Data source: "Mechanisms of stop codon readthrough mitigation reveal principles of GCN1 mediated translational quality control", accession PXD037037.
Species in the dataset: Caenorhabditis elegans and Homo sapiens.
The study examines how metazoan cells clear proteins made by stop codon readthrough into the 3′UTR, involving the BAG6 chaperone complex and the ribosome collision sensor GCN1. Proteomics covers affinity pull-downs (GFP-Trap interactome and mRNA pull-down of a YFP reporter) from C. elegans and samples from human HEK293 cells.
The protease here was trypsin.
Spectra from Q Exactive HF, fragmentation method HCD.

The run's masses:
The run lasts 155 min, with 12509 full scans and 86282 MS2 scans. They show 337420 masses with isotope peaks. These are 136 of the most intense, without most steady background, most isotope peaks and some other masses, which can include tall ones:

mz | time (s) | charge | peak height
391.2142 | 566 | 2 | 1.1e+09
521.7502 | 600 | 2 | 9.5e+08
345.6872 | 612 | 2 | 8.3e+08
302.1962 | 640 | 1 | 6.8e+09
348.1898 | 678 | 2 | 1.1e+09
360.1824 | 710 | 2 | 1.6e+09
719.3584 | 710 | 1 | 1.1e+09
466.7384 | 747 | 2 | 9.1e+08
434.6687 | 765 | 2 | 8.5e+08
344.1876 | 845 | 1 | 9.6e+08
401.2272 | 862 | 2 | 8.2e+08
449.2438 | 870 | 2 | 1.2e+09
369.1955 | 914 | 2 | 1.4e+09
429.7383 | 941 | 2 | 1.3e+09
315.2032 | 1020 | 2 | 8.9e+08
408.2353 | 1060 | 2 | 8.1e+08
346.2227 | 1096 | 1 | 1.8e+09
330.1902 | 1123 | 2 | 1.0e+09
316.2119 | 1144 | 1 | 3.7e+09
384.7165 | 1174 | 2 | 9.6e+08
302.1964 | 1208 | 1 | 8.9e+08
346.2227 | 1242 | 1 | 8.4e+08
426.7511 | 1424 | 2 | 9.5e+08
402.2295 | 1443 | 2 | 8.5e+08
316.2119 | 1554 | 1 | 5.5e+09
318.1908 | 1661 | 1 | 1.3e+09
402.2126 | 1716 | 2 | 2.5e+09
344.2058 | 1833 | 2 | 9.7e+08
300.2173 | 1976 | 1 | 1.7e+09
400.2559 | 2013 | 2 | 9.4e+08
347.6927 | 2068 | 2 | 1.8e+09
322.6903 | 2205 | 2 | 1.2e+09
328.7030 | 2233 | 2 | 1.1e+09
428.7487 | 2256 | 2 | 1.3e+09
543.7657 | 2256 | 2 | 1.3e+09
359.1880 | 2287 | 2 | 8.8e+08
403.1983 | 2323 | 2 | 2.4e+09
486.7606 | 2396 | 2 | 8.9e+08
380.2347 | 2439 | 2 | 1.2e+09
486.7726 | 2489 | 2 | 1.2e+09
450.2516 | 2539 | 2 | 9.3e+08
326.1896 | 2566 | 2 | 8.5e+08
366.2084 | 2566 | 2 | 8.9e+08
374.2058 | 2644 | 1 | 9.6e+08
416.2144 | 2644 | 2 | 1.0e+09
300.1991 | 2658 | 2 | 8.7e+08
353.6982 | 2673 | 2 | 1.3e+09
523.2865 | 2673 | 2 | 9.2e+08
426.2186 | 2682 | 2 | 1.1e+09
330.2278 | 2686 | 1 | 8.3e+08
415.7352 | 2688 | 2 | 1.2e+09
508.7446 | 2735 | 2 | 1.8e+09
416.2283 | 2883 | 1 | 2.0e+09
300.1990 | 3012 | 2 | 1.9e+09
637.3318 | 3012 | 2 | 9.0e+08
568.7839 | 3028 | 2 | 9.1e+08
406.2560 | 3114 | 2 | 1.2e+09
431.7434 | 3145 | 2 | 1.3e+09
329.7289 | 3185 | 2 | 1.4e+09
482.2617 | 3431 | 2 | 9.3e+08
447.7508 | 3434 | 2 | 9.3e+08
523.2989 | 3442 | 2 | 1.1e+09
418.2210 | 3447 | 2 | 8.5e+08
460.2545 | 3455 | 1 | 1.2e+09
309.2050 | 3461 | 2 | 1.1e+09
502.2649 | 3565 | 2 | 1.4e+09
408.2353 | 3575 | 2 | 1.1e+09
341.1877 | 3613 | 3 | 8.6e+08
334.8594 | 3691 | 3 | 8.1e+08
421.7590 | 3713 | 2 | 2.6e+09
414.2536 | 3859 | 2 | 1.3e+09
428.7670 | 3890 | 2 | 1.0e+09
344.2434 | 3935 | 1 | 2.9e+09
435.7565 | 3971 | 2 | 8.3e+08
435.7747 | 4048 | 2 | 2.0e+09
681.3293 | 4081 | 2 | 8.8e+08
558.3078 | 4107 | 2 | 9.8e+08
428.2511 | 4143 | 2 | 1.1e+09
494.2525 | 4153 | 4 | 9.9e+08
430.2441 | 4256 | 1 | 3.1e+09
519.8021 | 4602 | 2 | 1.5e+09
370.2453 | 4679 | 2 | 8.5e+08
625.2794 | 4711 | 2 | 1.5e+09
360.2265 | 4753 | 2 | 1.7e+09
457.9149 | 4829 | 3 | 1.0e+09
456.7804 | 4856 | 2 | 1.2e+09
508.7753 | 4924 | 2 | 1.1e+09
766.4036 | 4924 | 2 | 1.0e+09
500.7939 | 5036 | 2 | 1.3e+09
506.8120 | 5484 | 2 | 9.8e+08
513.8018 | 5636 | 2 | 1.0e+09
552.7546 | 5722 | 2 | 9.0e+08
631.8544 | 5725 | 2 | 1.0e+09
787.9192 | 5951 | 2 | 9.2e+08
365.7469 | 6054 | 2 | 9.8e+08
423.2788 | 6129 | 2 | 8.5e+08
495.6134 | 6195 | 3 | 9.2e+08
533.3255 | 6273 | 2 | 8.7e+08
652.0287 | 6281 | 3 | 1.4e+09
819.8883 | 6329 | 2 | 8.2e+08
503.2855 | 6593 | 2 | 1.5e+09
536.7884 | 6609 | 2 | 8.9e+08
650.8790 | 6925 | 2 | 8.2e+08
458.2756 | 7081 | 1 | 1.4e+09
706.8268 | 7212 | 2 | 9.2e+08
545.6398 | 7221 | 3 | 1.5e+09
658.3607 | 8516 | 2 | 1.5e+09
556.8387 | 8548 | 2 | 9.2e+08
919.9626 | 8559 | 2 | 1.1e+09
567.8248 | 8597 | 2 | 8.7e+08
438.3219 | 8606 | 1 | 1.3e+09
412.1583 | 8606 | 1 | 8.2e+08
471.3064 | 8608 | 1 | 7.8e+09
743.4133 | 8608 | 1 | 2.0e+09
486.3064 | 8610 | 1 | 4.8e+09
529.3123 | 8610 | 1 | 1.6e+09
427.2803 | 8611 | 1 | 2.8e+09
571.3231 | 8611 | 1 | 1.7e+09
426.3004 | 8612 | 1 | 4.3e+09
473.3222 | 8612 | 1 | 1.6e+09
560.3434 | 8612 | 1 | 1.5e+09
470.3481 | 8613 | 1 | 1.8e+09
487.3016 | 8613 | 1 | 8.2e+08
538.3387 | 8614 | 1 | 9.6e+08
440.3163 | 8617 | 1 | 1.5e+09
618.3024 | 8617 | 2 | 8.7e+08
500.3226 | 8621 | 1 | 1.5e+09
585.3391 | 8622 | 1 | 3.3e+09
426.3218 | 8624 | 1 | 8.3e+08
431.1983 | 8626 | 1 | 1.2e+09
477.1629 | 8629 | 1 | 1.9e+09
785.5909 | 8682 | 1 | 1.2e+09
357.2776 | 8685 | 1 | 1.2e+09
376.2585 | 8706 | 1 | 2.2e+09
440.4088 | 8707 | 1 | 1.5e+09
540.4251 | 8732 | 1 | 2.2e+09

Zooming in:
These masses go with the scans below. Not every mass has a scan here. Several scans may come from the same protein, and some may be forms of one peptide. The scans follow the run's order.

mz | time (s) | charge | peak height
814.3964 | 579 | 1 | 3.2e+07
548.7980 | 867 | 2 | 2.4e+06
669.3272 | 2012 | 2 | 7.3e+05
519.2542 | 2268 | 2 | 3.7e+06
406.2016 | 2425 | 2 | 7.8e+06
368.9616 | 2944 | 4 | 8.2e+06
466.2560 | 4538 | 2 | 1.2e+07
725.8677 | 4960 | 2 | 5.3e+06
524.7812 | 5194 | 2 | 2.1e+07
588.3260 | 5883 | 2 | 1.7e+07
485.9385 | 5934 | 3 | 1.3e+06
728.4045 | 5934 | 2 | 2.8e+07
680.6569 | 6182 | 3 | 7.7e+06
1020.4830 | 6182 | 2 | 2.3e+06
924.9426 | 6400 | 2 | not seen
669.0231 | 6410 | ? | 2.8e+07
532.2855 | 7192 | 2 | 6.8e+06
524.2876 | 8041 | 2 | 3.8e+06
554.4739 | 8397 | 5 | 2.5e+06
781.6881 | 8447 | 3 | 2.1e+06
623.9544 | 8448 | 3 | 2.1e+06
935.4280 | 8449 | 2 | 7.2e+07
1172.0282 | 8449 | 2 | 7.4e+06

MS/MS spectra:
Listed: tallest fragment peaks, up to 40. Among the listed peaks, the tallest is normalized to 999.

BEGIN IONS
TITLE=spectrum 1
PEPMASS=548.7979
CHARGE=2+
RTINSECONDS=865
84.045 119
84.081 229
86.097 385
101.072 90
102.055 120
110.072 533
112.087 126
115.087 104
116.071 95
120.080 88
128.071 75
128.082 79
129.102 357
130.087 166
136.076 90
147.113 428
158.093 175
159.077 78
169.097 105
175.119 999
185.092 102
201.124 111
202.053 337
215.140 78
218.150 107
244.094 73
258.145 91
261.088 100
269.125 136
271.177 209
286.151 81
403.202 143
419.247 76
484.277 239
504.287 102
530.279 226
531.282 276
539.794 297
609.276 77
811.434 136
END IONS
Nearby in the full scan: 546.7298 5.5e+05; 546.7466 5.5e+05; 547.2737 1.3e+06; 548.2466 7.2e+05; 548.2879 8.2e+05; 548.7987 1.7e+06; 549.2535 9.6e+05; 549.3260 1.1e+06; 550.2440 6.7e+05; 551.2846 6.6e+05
Shortlist:
  ERGHELTVR: near certain, 99%
Source protein: Dolichyl-diphosphooligosaccharide--protein glycosyltransferase 48 kDa subunit (ostb-1, P45971)
Fragment matches:
175.119,y1
811.434,y7
484.277,y8^2
286.151,b2
609.276,b5
158.093,y1-NH3
269.125,b2-NH3
403.202,b7-H2O^2
102.055,a1
539.794,p-H2O^2
201.124,internal-TV
215.140,internal-LT
84.045,imm E-H2O
86.097,imm L/I
110.072,imm H
112.087,imm R-NH3

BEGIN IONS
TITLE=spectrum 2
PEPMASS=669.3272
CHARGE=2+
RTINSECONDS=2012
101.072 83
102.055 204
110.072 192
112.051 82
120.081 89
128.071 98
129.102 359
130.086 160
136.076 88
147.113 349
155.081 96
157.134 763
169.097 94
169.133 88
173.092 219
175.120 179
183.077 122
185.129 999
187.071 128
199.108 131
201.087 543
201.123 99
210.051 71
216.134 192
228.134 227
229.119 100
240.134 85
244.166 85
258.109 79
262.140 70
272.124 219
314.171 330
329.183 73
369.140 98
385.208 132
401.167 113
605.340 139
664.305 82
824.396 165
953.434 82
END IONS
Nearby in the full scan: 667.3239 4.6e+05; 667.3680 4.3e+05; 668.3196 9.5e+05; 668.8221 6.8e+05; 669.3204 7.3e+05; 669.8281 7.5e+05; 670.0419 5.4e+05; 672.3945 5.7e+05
Shortlist: unidentified

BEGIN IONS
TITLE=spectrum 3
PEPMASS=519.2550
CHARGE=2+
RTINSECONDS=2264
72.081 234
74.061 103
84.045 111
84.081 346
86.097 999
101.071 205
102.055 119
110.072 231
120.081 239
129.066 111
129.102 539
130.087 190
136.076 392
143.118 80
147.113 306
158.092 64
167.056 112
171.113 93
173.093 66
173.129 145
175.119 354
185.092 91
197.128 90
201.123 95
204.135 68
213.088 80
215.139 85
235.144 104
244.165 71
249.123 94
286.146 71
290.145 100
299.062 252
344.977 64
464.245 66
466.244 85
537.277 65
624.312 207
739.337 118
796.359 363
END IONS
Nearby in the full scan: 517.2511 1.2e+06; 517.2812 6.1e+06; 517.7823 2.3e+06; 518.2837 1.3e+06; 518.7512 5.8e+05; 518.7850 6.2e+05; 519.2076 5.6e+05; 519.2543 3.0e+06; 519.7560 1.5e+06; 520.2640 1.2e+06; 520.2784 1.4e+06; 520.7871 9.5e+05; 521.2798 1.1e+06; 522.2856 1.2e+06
Shortlist:
  GALGDSAYGAR: near certain, 99%
Source protein: Tetraspanin-15 (tsp-15, Q9XVM9)
Fragment matches:
175.119,y1
466.244,y4
537.277,y5
624.312,y6
739.337,y7
796.359,y8
129.066,b2
158.092,y1-NH3
101.071,a2
143.118,internal-LG-CO
171.113,internal-LG
86.097,imm L/I
136.076,imm Y

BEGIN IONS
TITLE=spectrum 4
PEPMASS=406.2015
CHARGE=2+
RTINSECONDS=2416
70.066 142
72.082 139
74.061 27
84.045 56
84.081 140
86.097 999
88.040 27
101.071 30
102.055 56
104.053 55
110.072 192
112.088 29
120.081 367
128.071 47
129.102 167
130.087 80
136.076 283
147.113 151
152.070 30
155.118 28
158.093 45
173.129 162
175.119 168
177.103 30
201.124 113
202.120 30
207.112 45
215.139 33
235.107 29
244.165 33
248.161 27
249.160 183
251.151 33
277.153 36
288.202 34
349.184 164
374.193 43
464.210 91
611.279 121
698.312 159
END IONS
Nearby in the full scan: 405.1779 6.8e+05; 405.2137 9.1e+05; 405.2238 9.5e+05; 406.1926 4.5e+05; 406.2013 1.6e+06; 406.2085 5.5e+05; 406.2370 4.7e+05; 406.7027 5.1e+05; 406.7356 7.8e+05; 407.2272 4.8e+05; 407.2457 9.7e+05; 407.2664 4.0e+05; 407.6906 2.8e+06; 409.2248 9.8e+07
Shortlist:
  LSFDSSR: near certain, 99%
Source protein: Innexin-3 (inx-3, Q19746)
Fragment matches:
175.119,y1
349.184,y3
464.210,y4
611.279,y5
698.312,y6
201.124,b2
158.093,y1-NH3
173.129,a2
207.112,internal-SF-CO
235.107,internal-SF
86.097,imm L/I
88.040,imm D
112.088,imm R-NH3
120.081,imm F

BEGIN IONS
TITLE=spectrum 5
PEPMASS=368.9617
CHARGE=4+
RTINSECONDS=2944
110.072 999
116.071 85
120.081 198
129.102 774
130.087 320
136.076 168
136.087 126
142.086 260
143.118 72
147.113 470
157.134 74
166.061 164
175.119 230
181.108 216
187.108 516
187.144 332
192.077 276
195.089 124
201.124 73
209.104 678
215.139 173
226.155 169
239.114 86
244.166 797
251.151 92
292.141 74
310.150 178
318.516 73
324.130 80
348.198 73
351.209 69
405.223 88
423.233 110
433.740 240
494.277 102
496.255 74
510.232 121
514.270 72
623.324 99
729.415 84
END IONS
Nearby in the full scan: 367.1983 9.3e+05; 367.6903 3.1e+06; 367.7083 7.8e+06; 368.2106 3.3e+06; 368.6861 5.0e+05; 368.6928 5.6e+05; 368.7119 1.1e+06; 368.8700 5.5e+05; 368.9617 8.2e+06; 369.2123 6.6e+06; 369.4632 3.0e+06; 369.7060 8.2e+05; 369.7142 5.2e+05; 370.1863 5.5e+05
Shortlist:
  AHTLALHGEK(cm)LPK: likely, 70%
Source protein: Cytochrome b-c1 complex subunit 7 (CELE_T02H6.11, Q9N5E4), if the peptide is right
Fragment matches:
147.113,y1
244.166,y2
729.415,y6
433.740,y7^2
209.104,b2
310.150,b3
423.233,b4
494.277,b5
129.102,y1-H2O
130.087,y1-NH3
226.155,y2-H2O
292.141,b3-H2O
405.223,b4-H2O
181.108,a2
187.144,internal-TL-CO
195.089,internal-HG
215.139,internal-TL
239.114,internal-HT
251.151,internal-LH
324.130,internal-HGE
510.232,internal-HGEK(cm)
110.072,imm H

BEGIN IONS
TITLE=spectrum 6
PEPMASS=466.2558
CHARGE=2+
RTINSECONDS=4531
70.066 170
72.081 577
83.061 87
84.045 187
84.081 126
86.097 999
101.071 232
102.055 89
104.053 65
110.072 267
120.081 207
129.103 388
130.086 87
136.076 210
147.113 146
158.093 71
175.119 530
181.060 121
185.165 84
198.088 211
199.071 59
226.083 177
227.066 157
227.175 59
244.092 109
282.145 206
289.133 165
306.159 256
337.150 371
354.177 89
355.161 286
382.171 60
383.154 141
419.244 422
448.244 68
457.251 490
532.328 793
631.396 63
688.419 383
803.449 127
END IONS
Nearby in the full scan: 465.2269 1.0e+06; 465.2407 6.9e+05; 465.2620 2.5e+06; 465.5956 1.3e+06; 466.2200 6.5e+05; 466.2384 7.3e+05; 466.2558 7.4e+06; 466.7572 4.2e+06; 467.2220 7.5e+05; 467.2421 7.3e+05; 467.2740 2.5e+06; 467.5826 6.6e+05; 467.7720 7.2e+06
Shortlist:
  QDGVLLMR: near certain, 99%
Source protein: Innexin-3 (inx-3, Q19746)
Fragment matches:
175.119,y1
306.159,y2
419.244,y3
532.328,y4
631.396,y5
688.419,y6
803.449,y7
244.092,b2
158.093,y1-NH3
289.133,y2-NH3
226.083,b2-H2O
227.066,b2-NH3
382.171,b4-H2O
383.154,b4-NH3
101.071,a1
457.251,p-H2O^2
227.175,internal-LL
72.081,imm V
84.045,imm Q-NH3
86.097,imm L/I
104.053,imm M

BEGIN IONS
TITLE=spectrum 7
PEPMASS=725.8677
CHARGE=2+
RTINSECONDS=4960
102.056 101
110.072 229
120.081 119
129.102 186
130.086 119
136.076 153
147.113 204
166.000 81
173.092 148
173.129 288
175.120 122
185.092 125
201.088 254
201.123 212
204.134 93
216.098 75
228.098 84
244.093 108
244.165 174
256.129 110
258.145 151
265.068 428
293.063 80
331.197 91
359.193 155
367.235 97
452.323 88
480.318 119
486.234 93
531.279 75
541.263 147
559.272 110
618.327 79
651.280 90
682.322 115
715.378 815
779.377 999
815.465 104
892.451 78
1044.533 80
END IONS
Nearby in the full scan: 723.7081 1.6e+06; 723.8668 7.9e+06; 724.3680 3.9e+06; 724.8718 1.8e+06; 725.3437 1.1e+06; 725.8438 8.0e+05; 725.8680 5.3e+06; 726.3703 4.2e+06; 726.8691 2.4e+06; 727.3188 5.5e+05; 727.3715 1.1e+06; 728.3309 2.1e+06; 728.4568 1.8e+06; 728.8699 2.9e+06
Shortlist:
  AETSGLIPPYQM(ox)K: long shot, 30%
  AETSGLIPP(ox)YQMK: long shot, 10%
Source protein: Cytochrome b-c1 complex subunit 7 (CELE_T02H6.11, Q9N5E4), if the peptide is right
Fragment matches (first sequence):
147.113,y1
682.322,y5
779.377,y6
892.451,y7
201.088,b2
559.272,b6
129.102,y1-H2O
130.086,y1-NH3
618.327,y5-CH4SO
715.378,y6-CH4SO
541.263,b6-H2O
173.092,a2
531.279,a6
258.145,internal-SGL
359.193,internal-TSGL
486.234,internal-PPYQ
102.056,imm E
136.076,imm Y

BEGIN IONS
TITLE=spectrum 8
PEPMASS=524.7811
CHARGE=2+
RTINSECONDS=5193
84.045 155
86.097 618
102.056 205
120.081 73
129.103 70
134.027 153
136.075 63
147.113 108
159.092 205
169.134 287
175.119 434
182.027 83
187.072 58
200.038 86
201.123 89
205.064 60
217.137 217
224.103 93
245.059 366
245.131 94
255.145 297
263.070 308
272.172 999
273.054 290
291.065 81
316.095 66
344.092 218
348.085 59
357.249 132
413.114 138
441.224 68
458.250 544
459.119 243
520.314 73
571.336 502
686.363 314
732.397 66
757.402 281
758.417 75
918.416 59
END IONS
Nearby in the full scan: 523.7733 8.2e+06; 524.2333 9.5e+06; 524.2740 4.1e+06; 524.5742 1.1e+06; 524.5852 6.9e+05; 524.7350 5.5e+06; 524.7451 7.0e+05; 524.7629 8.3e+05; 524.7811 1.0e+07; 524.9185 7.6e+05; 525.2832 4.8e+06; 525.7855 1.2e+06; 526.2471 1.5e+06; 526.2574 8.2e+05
Shortlist:
  LMAPDYPIK selected as M+1: likely, 75%
Source protein: Innexin-3 (inx-3, Q19746), if the peptide is right
Fragment matches:
147.113,y1
357.249,y3
520.314,y4
732.397,y6
245.131,b2
129.103,y1-H2O
217.137,a2
86.097,imm L/I
136.075,imm Y

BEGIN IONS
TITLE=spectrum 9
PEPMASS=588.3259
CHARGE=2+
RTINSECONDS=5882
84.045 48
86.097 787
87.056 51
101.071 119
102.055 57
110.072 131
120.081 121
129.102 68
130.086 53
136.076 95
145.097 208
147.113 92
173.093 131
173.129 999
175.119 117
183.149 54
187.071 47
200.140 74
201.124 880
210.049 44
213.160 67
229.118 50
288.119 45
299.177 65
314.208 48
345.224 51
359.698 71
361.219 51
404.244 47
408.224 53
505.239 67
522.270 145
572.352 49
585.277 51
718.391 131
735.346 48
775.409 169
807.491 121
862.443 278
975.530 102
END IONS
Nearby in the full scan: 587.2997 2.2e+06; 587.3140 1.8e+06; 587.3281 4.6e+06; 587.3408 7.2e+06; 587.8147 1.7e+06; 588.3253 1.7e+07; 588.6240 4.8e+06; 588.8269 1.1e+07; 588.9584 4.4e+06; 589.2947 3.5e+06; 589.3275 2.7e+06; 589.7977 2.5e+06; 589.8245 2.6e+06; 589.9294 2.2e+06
Shortlist:
  SLLSGPVNNFK: near certain, 99%
Source protein: Innexin-3 (inx-3, Q19746)
Fragment matches:
147.113,y1
408.224,y3
522.270,y4
718.391,y6
359.698,y6^2
775.409,y7
862.443,y8
975.530,y9
201.124,b2
314.208,b3
129.102,y1-H2O
130.086,y1-NH3
505.239,y4-NH3
173.129,a2
86.097,imm L/I
87.056,imm N
120.081,imm F

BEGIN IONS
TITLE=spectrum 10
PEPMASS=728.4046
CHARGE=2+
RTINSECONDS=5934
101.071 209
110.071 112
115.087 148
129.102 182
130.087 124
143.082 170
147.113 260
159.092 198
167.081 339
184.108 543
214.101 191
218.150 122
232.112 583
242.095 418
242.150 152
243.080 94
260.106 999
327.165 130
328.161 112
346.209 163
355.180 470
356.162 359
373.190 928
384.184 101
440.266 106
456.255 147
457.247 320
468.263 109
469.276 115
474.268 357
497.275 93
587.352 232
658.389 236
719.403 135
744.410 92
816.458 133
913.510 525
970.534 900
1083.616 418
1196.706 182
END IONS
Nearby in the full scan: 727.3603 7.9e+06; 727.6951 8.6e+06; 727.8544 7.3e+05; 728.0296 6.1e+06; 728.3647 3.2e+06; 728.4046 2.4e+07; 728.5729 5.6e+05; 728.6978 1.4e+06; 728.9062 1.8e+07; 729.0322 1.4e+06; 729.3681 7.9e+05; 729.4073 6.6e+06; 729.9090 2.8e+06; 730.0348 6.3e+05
Shortlist:
  QMLLGPSAAIQQAK: near certain, 99%
Source protein: Mitochondrial import receptor subunit TOM22 homolog (tomm-22, O17287)
Fragment matches:
147.113,y1
218.150,y2
346.209,y3
474.268,y4
587.352,y5
658.389,y6
816.458,y8
913.510,y9
970.534,y10
1083.616,y11
1196.706,y12
260.106,b2
373.190,b3
129.102,y1-H2O
130.087,y1-NH3
456.255,y4-H2O
242.095,b2-H2O
243.080,b2-NH3
355.180,b3-H2O
356.162,b3-NH3
468.263,b4-H2O
101.071,a1
232.112,a2
719.403,p-H2O^2
115.087,internal-AA-CO
143.082,internal-AA
242.150,internal-IQ
327.165,internal-PSAA
328.161,internal-QQA

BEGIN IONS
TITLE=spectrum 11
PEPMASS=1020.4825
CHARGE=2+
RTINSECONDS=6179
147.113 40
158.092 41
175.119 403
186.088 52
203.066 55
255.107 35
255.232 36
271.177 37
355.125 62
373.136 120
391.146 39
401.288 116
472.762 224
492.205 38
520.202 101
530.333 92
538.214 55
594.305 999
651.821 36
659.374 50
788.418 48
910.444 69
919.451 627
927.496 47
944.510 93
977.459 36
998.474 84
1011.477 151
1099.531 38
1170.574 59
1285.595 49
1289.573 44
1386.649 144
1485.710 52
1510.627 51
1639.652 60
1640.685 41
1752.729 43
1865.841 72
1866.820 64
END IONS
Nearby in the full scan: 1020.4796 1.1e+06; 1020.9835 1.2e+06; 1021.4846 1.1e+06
Shortlist:
  SDSTFVTDAGDREEELLR: near certain, 99%
Source protein: Zinc transporter ZIP8 (zipt-15, U4PS08)
Fragment matches:
175.119,y1
401.288,y3
530.333,y4
659.374,y5
788.418,y6
944.510,y7
594.305,y10^2
651.821,y11^2
919.451,y16^2
203.066,b2
391.146,b4
538.214,b5
1510.627,b14
1865.841,b17
158.092,y1-NH3
271.177,y2-NH3
927.496,y7-NH3
1099.531,y9-NH3
1170.574,y10-NH3
1285.595,y11-NH3
1386.649,y12-NH3
1485.710,y13-NH3
910.444,y16-H2O^2
373.136,b4-H2O
520.202,b5-H2O
1011.477,p-H2O^2

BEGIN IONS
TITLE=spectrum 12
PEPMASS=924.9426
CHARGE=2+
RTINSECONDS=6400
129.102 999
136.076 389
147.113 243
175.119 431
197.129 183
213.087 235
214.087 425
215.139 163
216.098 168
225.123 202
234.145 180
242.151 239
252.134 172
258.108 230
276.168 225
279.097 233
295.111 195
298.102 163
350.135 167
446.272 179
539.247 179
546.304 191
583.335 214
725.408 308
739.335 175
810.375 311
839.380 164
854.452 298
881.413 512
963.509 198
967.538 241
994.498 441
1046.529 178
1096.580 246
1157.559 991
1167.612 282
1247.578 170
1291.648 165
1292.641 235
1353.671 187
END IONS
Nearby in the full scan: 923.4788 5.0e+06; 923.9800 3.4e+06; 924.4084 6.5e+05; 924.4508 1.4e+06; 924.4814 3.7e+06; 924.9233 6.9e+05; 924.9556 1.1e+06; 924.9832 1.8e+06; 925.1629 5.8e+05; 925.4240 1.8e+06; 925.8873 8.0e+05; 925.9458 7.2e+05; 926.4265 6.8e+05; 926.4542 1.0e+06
Shortlist: no confident match

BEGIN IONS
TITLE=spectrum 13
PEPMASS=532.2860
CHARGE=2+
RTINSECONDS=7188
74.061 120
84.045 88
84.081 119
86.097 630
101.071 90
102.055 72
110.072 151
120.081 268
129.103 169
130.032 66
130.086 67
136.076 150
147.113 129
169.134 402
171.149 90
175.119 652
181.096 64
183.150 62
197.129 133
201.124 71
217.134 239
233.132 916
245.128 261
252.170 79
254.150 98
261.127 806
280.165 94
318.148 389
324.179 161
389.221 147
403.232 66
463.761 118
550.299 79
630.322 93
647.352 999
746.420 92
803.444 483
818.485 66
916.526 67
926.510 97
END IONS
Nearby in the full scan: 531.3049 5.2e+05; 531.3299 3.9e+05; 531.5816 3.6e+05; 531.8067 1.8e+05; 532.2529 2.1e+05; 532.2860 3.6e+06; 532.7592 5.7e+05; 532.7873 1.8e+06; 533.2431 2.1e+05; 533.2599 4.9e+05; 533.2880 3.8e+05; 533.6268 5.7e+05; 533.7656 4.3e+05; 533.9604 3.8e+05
Shortlist:
  M(ox)LGVPFIDR: near certain, 99%
Source protein: Innexin-3 (inx-3, Q19746)
Fragment matches:
175.119,y1
403.232,y3
550.299,y4
647.352,y5
324.179,y5^2
746.420,y6
803.444,y7
916.526,y8
261.127,b2
318.148,b3
630.322,y5-NH3
197.129,b2-CH4SO
254.150,b3-CH4SO
233.132,a2
217.134,internal-PF-CO
245.128,internal-PF
86.097,imm L/I
120.081,imm F

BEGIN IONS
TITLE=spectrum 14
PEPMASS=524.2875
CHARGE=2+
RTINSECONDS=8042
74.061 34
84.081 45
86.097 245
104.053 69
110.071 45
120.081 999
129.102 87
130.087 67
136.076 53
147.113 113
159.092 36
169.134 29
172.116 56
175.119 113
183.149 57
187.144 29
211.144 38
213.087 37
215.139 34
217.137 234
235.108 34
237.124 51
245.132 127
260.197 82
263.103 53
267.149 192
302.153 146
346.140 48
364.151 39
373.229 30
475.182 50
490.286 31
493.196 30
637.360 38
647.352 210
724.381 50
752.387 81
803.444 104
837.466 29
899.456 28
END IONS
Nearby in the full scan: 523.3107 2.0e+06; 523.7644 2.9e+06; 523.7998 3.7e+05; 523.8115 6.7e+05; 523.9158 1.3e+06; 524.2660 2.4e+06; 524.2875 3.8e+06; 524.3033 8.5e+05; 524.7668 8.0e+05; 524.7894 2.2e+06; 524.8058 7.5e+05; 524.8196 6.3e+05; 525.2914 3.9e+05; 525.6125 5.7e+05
Compared with scan 13, the neutral mass is about 16.00 Da lighter. The peaks in common include scan 13's y1, y5 and y7. Moved by the same mass: that scan's b2 to 245.132, b3 to 302.153.
Shortlist:
  MLGVPFIDR: very likely, 90%
Source protein: Innexin-3 (inx-3, Q19746)
Fragment matches:
175.119,y1
647.352,y5
803.444,y7
245.132,b2
302.153,b3
217.137,a2
86.097,imm L/I
104.053,imm M
120.081,imm F
Looks chimeric with: FFDFTELK, 2+, precursor 523.76. Ions: y1 147.113, y2 260.197, y4 490.286, y5 637.360, y6 752.387, y7 899.456

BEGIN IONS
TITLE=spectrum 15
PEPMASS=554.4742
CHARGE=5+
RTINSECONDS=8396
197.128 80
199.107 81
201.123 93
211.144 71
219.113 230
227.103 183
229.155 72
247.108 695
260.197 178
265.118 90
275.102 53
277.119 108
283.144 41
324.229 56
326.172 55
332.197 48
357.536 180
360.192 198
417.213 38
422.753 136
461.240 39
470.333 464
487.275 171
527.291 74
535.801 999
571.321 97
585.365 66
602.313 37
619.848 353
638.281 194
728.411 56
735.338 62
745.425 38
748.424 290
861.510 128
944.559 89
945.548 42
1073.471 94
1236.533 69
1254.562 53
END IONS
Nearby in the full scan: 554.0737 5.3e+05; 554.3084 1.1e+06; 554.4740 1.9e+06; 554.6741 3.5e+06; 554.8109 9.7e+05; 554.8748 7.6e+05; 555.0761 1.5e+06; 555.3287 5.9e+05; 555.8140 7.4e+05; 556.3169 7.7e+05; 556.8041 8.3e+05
Shortlist:
  EYGLQFHDTYFEPAPEVTEALRR: very likely, 90%
Source protein: Cytochrome b-c1 complex subunit 7 (CELE_T02H6.11, Q9N5E4)
Fragment matches:
745.425,y6
422.753,y7^2
487.275,y8^2
535.801,y9^2
357.536,y9^3
571.321,y10^2
619.848,y11^2
1254.562,b10
728.411,y6-NH3
527.291,y9-NH3^2
275.102,b2-H2O
1073.471,b9-H2O
1236.533,b10-H2O
265.118,a2
199.107,internal-EP-CO
201.123,internal-VT
227.103,internal-EP
277.119,internal-FE
326.172,internal-PEV

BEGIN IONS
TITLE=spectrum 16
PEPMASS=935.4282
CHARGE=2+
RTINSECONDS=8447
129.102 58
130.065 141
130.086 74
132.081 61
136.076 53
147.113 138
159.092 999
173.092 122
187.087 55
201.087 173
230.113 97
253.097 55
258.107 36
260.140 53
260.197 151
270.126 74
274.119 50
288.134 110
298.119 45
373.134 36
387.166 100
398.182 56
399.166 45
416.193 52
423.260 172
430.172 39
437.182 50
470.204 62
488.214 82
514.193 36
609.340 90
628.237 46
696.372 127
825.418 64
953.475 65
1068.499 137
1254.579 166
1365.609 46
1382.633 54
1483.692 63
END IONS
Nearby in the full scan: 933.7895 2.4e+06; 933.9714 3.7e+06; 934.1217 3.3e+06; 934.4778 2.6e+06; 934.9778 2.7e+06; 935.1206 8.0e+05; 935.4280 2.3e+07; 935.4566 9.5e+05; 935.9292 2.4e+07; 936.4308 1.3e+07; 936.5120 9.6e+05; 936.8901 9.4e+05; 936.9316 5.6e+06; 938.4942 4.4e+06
Shortlist:
  AEWTQWDQESWYLK: near certain, 99%
Source protein: Cytochrome b-c1 complex subunit 7 (CELE_T02H6.11, Q9N5E4)
Fragment matches:
147.113,y1
260.197,y2
423.260,y3
609.340,y4
696.372,y5
825.418,y6
953.475,y7
1068.499,y8
1254.579,y9
1382.633,y10
1483.692,y11
201.087,b2
387.166,b3
488.214,b4
129.102,y1-H2O
130.086,y1-NH3
1365.609,y10-NH3
470.204,b4-H2O
173.092,a2
230.113,internal-TQ
258.107,internal-QE
260.140,internal-WT-CO
270.126,internal-WT-H2O
274.119,internal-SW
288.134,internal-WT
373.134,internal-DQE
398.182,internal-WTQ-H2O
416.193,internal-WTQ
430.172,internal-QWD
437.182,internal-SWY
136.076,imm Y
159.092,imm W

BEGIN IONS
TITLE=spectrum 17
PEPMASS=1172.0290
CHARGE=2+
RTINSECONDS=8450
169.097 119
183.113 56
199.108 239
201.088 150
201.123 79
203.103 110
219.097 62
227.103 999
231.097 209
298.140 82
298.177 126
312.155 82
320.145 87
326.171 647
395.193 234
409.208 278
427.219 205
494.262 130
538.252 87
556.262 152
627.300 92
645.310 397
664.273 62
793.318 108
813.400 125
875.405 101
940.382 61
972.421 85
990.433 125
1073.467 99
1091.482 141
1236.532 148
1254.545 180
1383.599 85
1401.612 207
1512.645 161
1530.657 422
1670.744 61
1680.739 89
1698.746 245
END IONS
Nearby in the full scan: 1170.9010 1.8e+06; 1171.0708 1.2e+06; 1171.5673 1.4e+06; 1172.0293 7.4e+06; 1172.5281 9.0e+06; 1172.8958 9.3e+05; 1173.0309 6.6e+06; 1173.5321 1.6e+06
Shortlist:
  EYGLQFHDTYFEPAPEVTEA: very likely, 90%
Source protein: Cytochrome b-c1 complex subunit 7 (CELE_T02H6.11, Q9N5E4)
Fragment matches:
219.097,y2
320.145,y3
645.310,y6
813.400,y8
875.405,b7
990.433,b8
1091.482,b9
1254.545,b10
1401.612,b11
1530.657,b12
1698.746,b14
201.088,y2-H2O
627.300,y6-H2O
972.421,b8-H2O
1073.467,b9-H2O
1236.532,b10-H2O
1383.599,b11-H2O
1512.645,b12-H2O
1680.739,b14-H2O
1670.744,a14
169.097,internal-PA
183.113,internal-VT-H2O
199.108,internal-EP-CO
201.123,internal-VT
203.103,internal-TE-CO
227.103,internal-EP
231.097,internal-TE
298.140,internal-EPA
326.171,internal-PEV
395.193,internal-EPAP
427.219,internal-PEVT
494.262,internal-PAPEV
556.262,internal-PEVTE

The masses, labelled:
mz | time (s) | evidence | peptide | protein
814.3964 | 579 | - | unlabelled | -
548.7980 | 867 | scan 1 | ERGHELTVR | ostb-1
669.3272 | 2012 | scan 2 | unlabelled | -
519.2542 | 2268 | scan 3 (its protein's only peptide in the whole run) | GALGDSAYGAR | tsp-15 (rests on one peptide)
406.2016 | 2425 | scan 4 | LSFDSSR | inx-3
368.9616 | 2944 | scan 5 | AHTLALHGEK(cm)LPK (uncertain) | Cytochrome b-c1 complex subunit 7 (Q9N5E4), if the peptide is right
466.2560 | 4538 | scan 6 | QDGVLLMR | inx-3
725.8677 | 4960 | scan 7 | AETSGLIPPYQM(ox)K (only a guess) | Cytochrome b-c1 complex subunit 7 (Q9N5E4), if the peptide is right
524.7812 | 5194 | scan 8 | LMAPDYPIK selected as M+1 (uncertain) | inx-3, if the peptide is right
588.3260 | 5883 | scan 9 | SLLSGPVNNFK | inx-3
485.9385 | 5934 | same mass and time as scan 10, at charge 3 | QMLLGPSAAIQQAK | tomm-22
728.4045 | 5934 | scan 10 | QMLLGPSAAIQQAK | tomm-22
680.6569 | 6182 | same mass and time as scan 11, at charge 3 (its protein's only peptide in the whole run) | SDSTFVTDAGDREEELLR | zipt-15 (rests on one peptide)
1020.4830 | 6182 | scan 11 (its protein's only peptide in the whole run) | SDSTFVTDAGDREEELLR | zipt-15 (rests on one peptide)
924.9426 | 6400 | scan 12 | unlabelled | -
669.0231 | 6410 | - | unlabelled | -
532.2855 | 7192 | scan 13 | M(ox)LGVPFIDR | inx-3
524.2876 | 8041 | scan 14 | MLGVPFIDR | inx-3
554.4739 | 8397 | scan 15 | EYGLQFHDTYFEPAPEVTEALRR | Cytochrome b-c1 complex subunit 7 (Q9N5E4)
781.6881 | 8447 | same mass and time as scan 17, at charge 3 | EYGLQFHDTYFEPAPEVTEA | Cytochrome b-c1 complex subunit 7 (Q9N5E4)
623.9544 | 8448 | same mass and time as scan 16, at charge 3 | AEWTQWDQESWYLK | Cytochrome b-c1 complex subunit 7 (Q9N5E4)
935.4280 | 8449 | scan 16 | AEWTQWDQESWYLK | Cytochrome b-c1 complex subunit 7 (Q9N5E4)
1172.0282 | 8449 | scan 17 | EYGLQFHDTYFEPAPEVTEA | Cytochrome b-c1 complex subunit 7 (Q9N5E4)

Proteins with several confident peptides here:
- Scans 4, 6, 9, 13 and 14: 4 peptides of Innexin-3 (inx-3, Q19746). These scans cover residues 1-9, 304-310, 316-326 and 342-349 of its 420 residues. Scan 8 may belong here too.
- Scans 15, 16 and 17: 3 peptides of Cytochrome b-c1 complex subunit 7 (CELE_T02H6.11, Q9N5E4). These scans cover residues 35-57 and 89-102 of its 130 residues. Scans 5 and 7 may belong here too.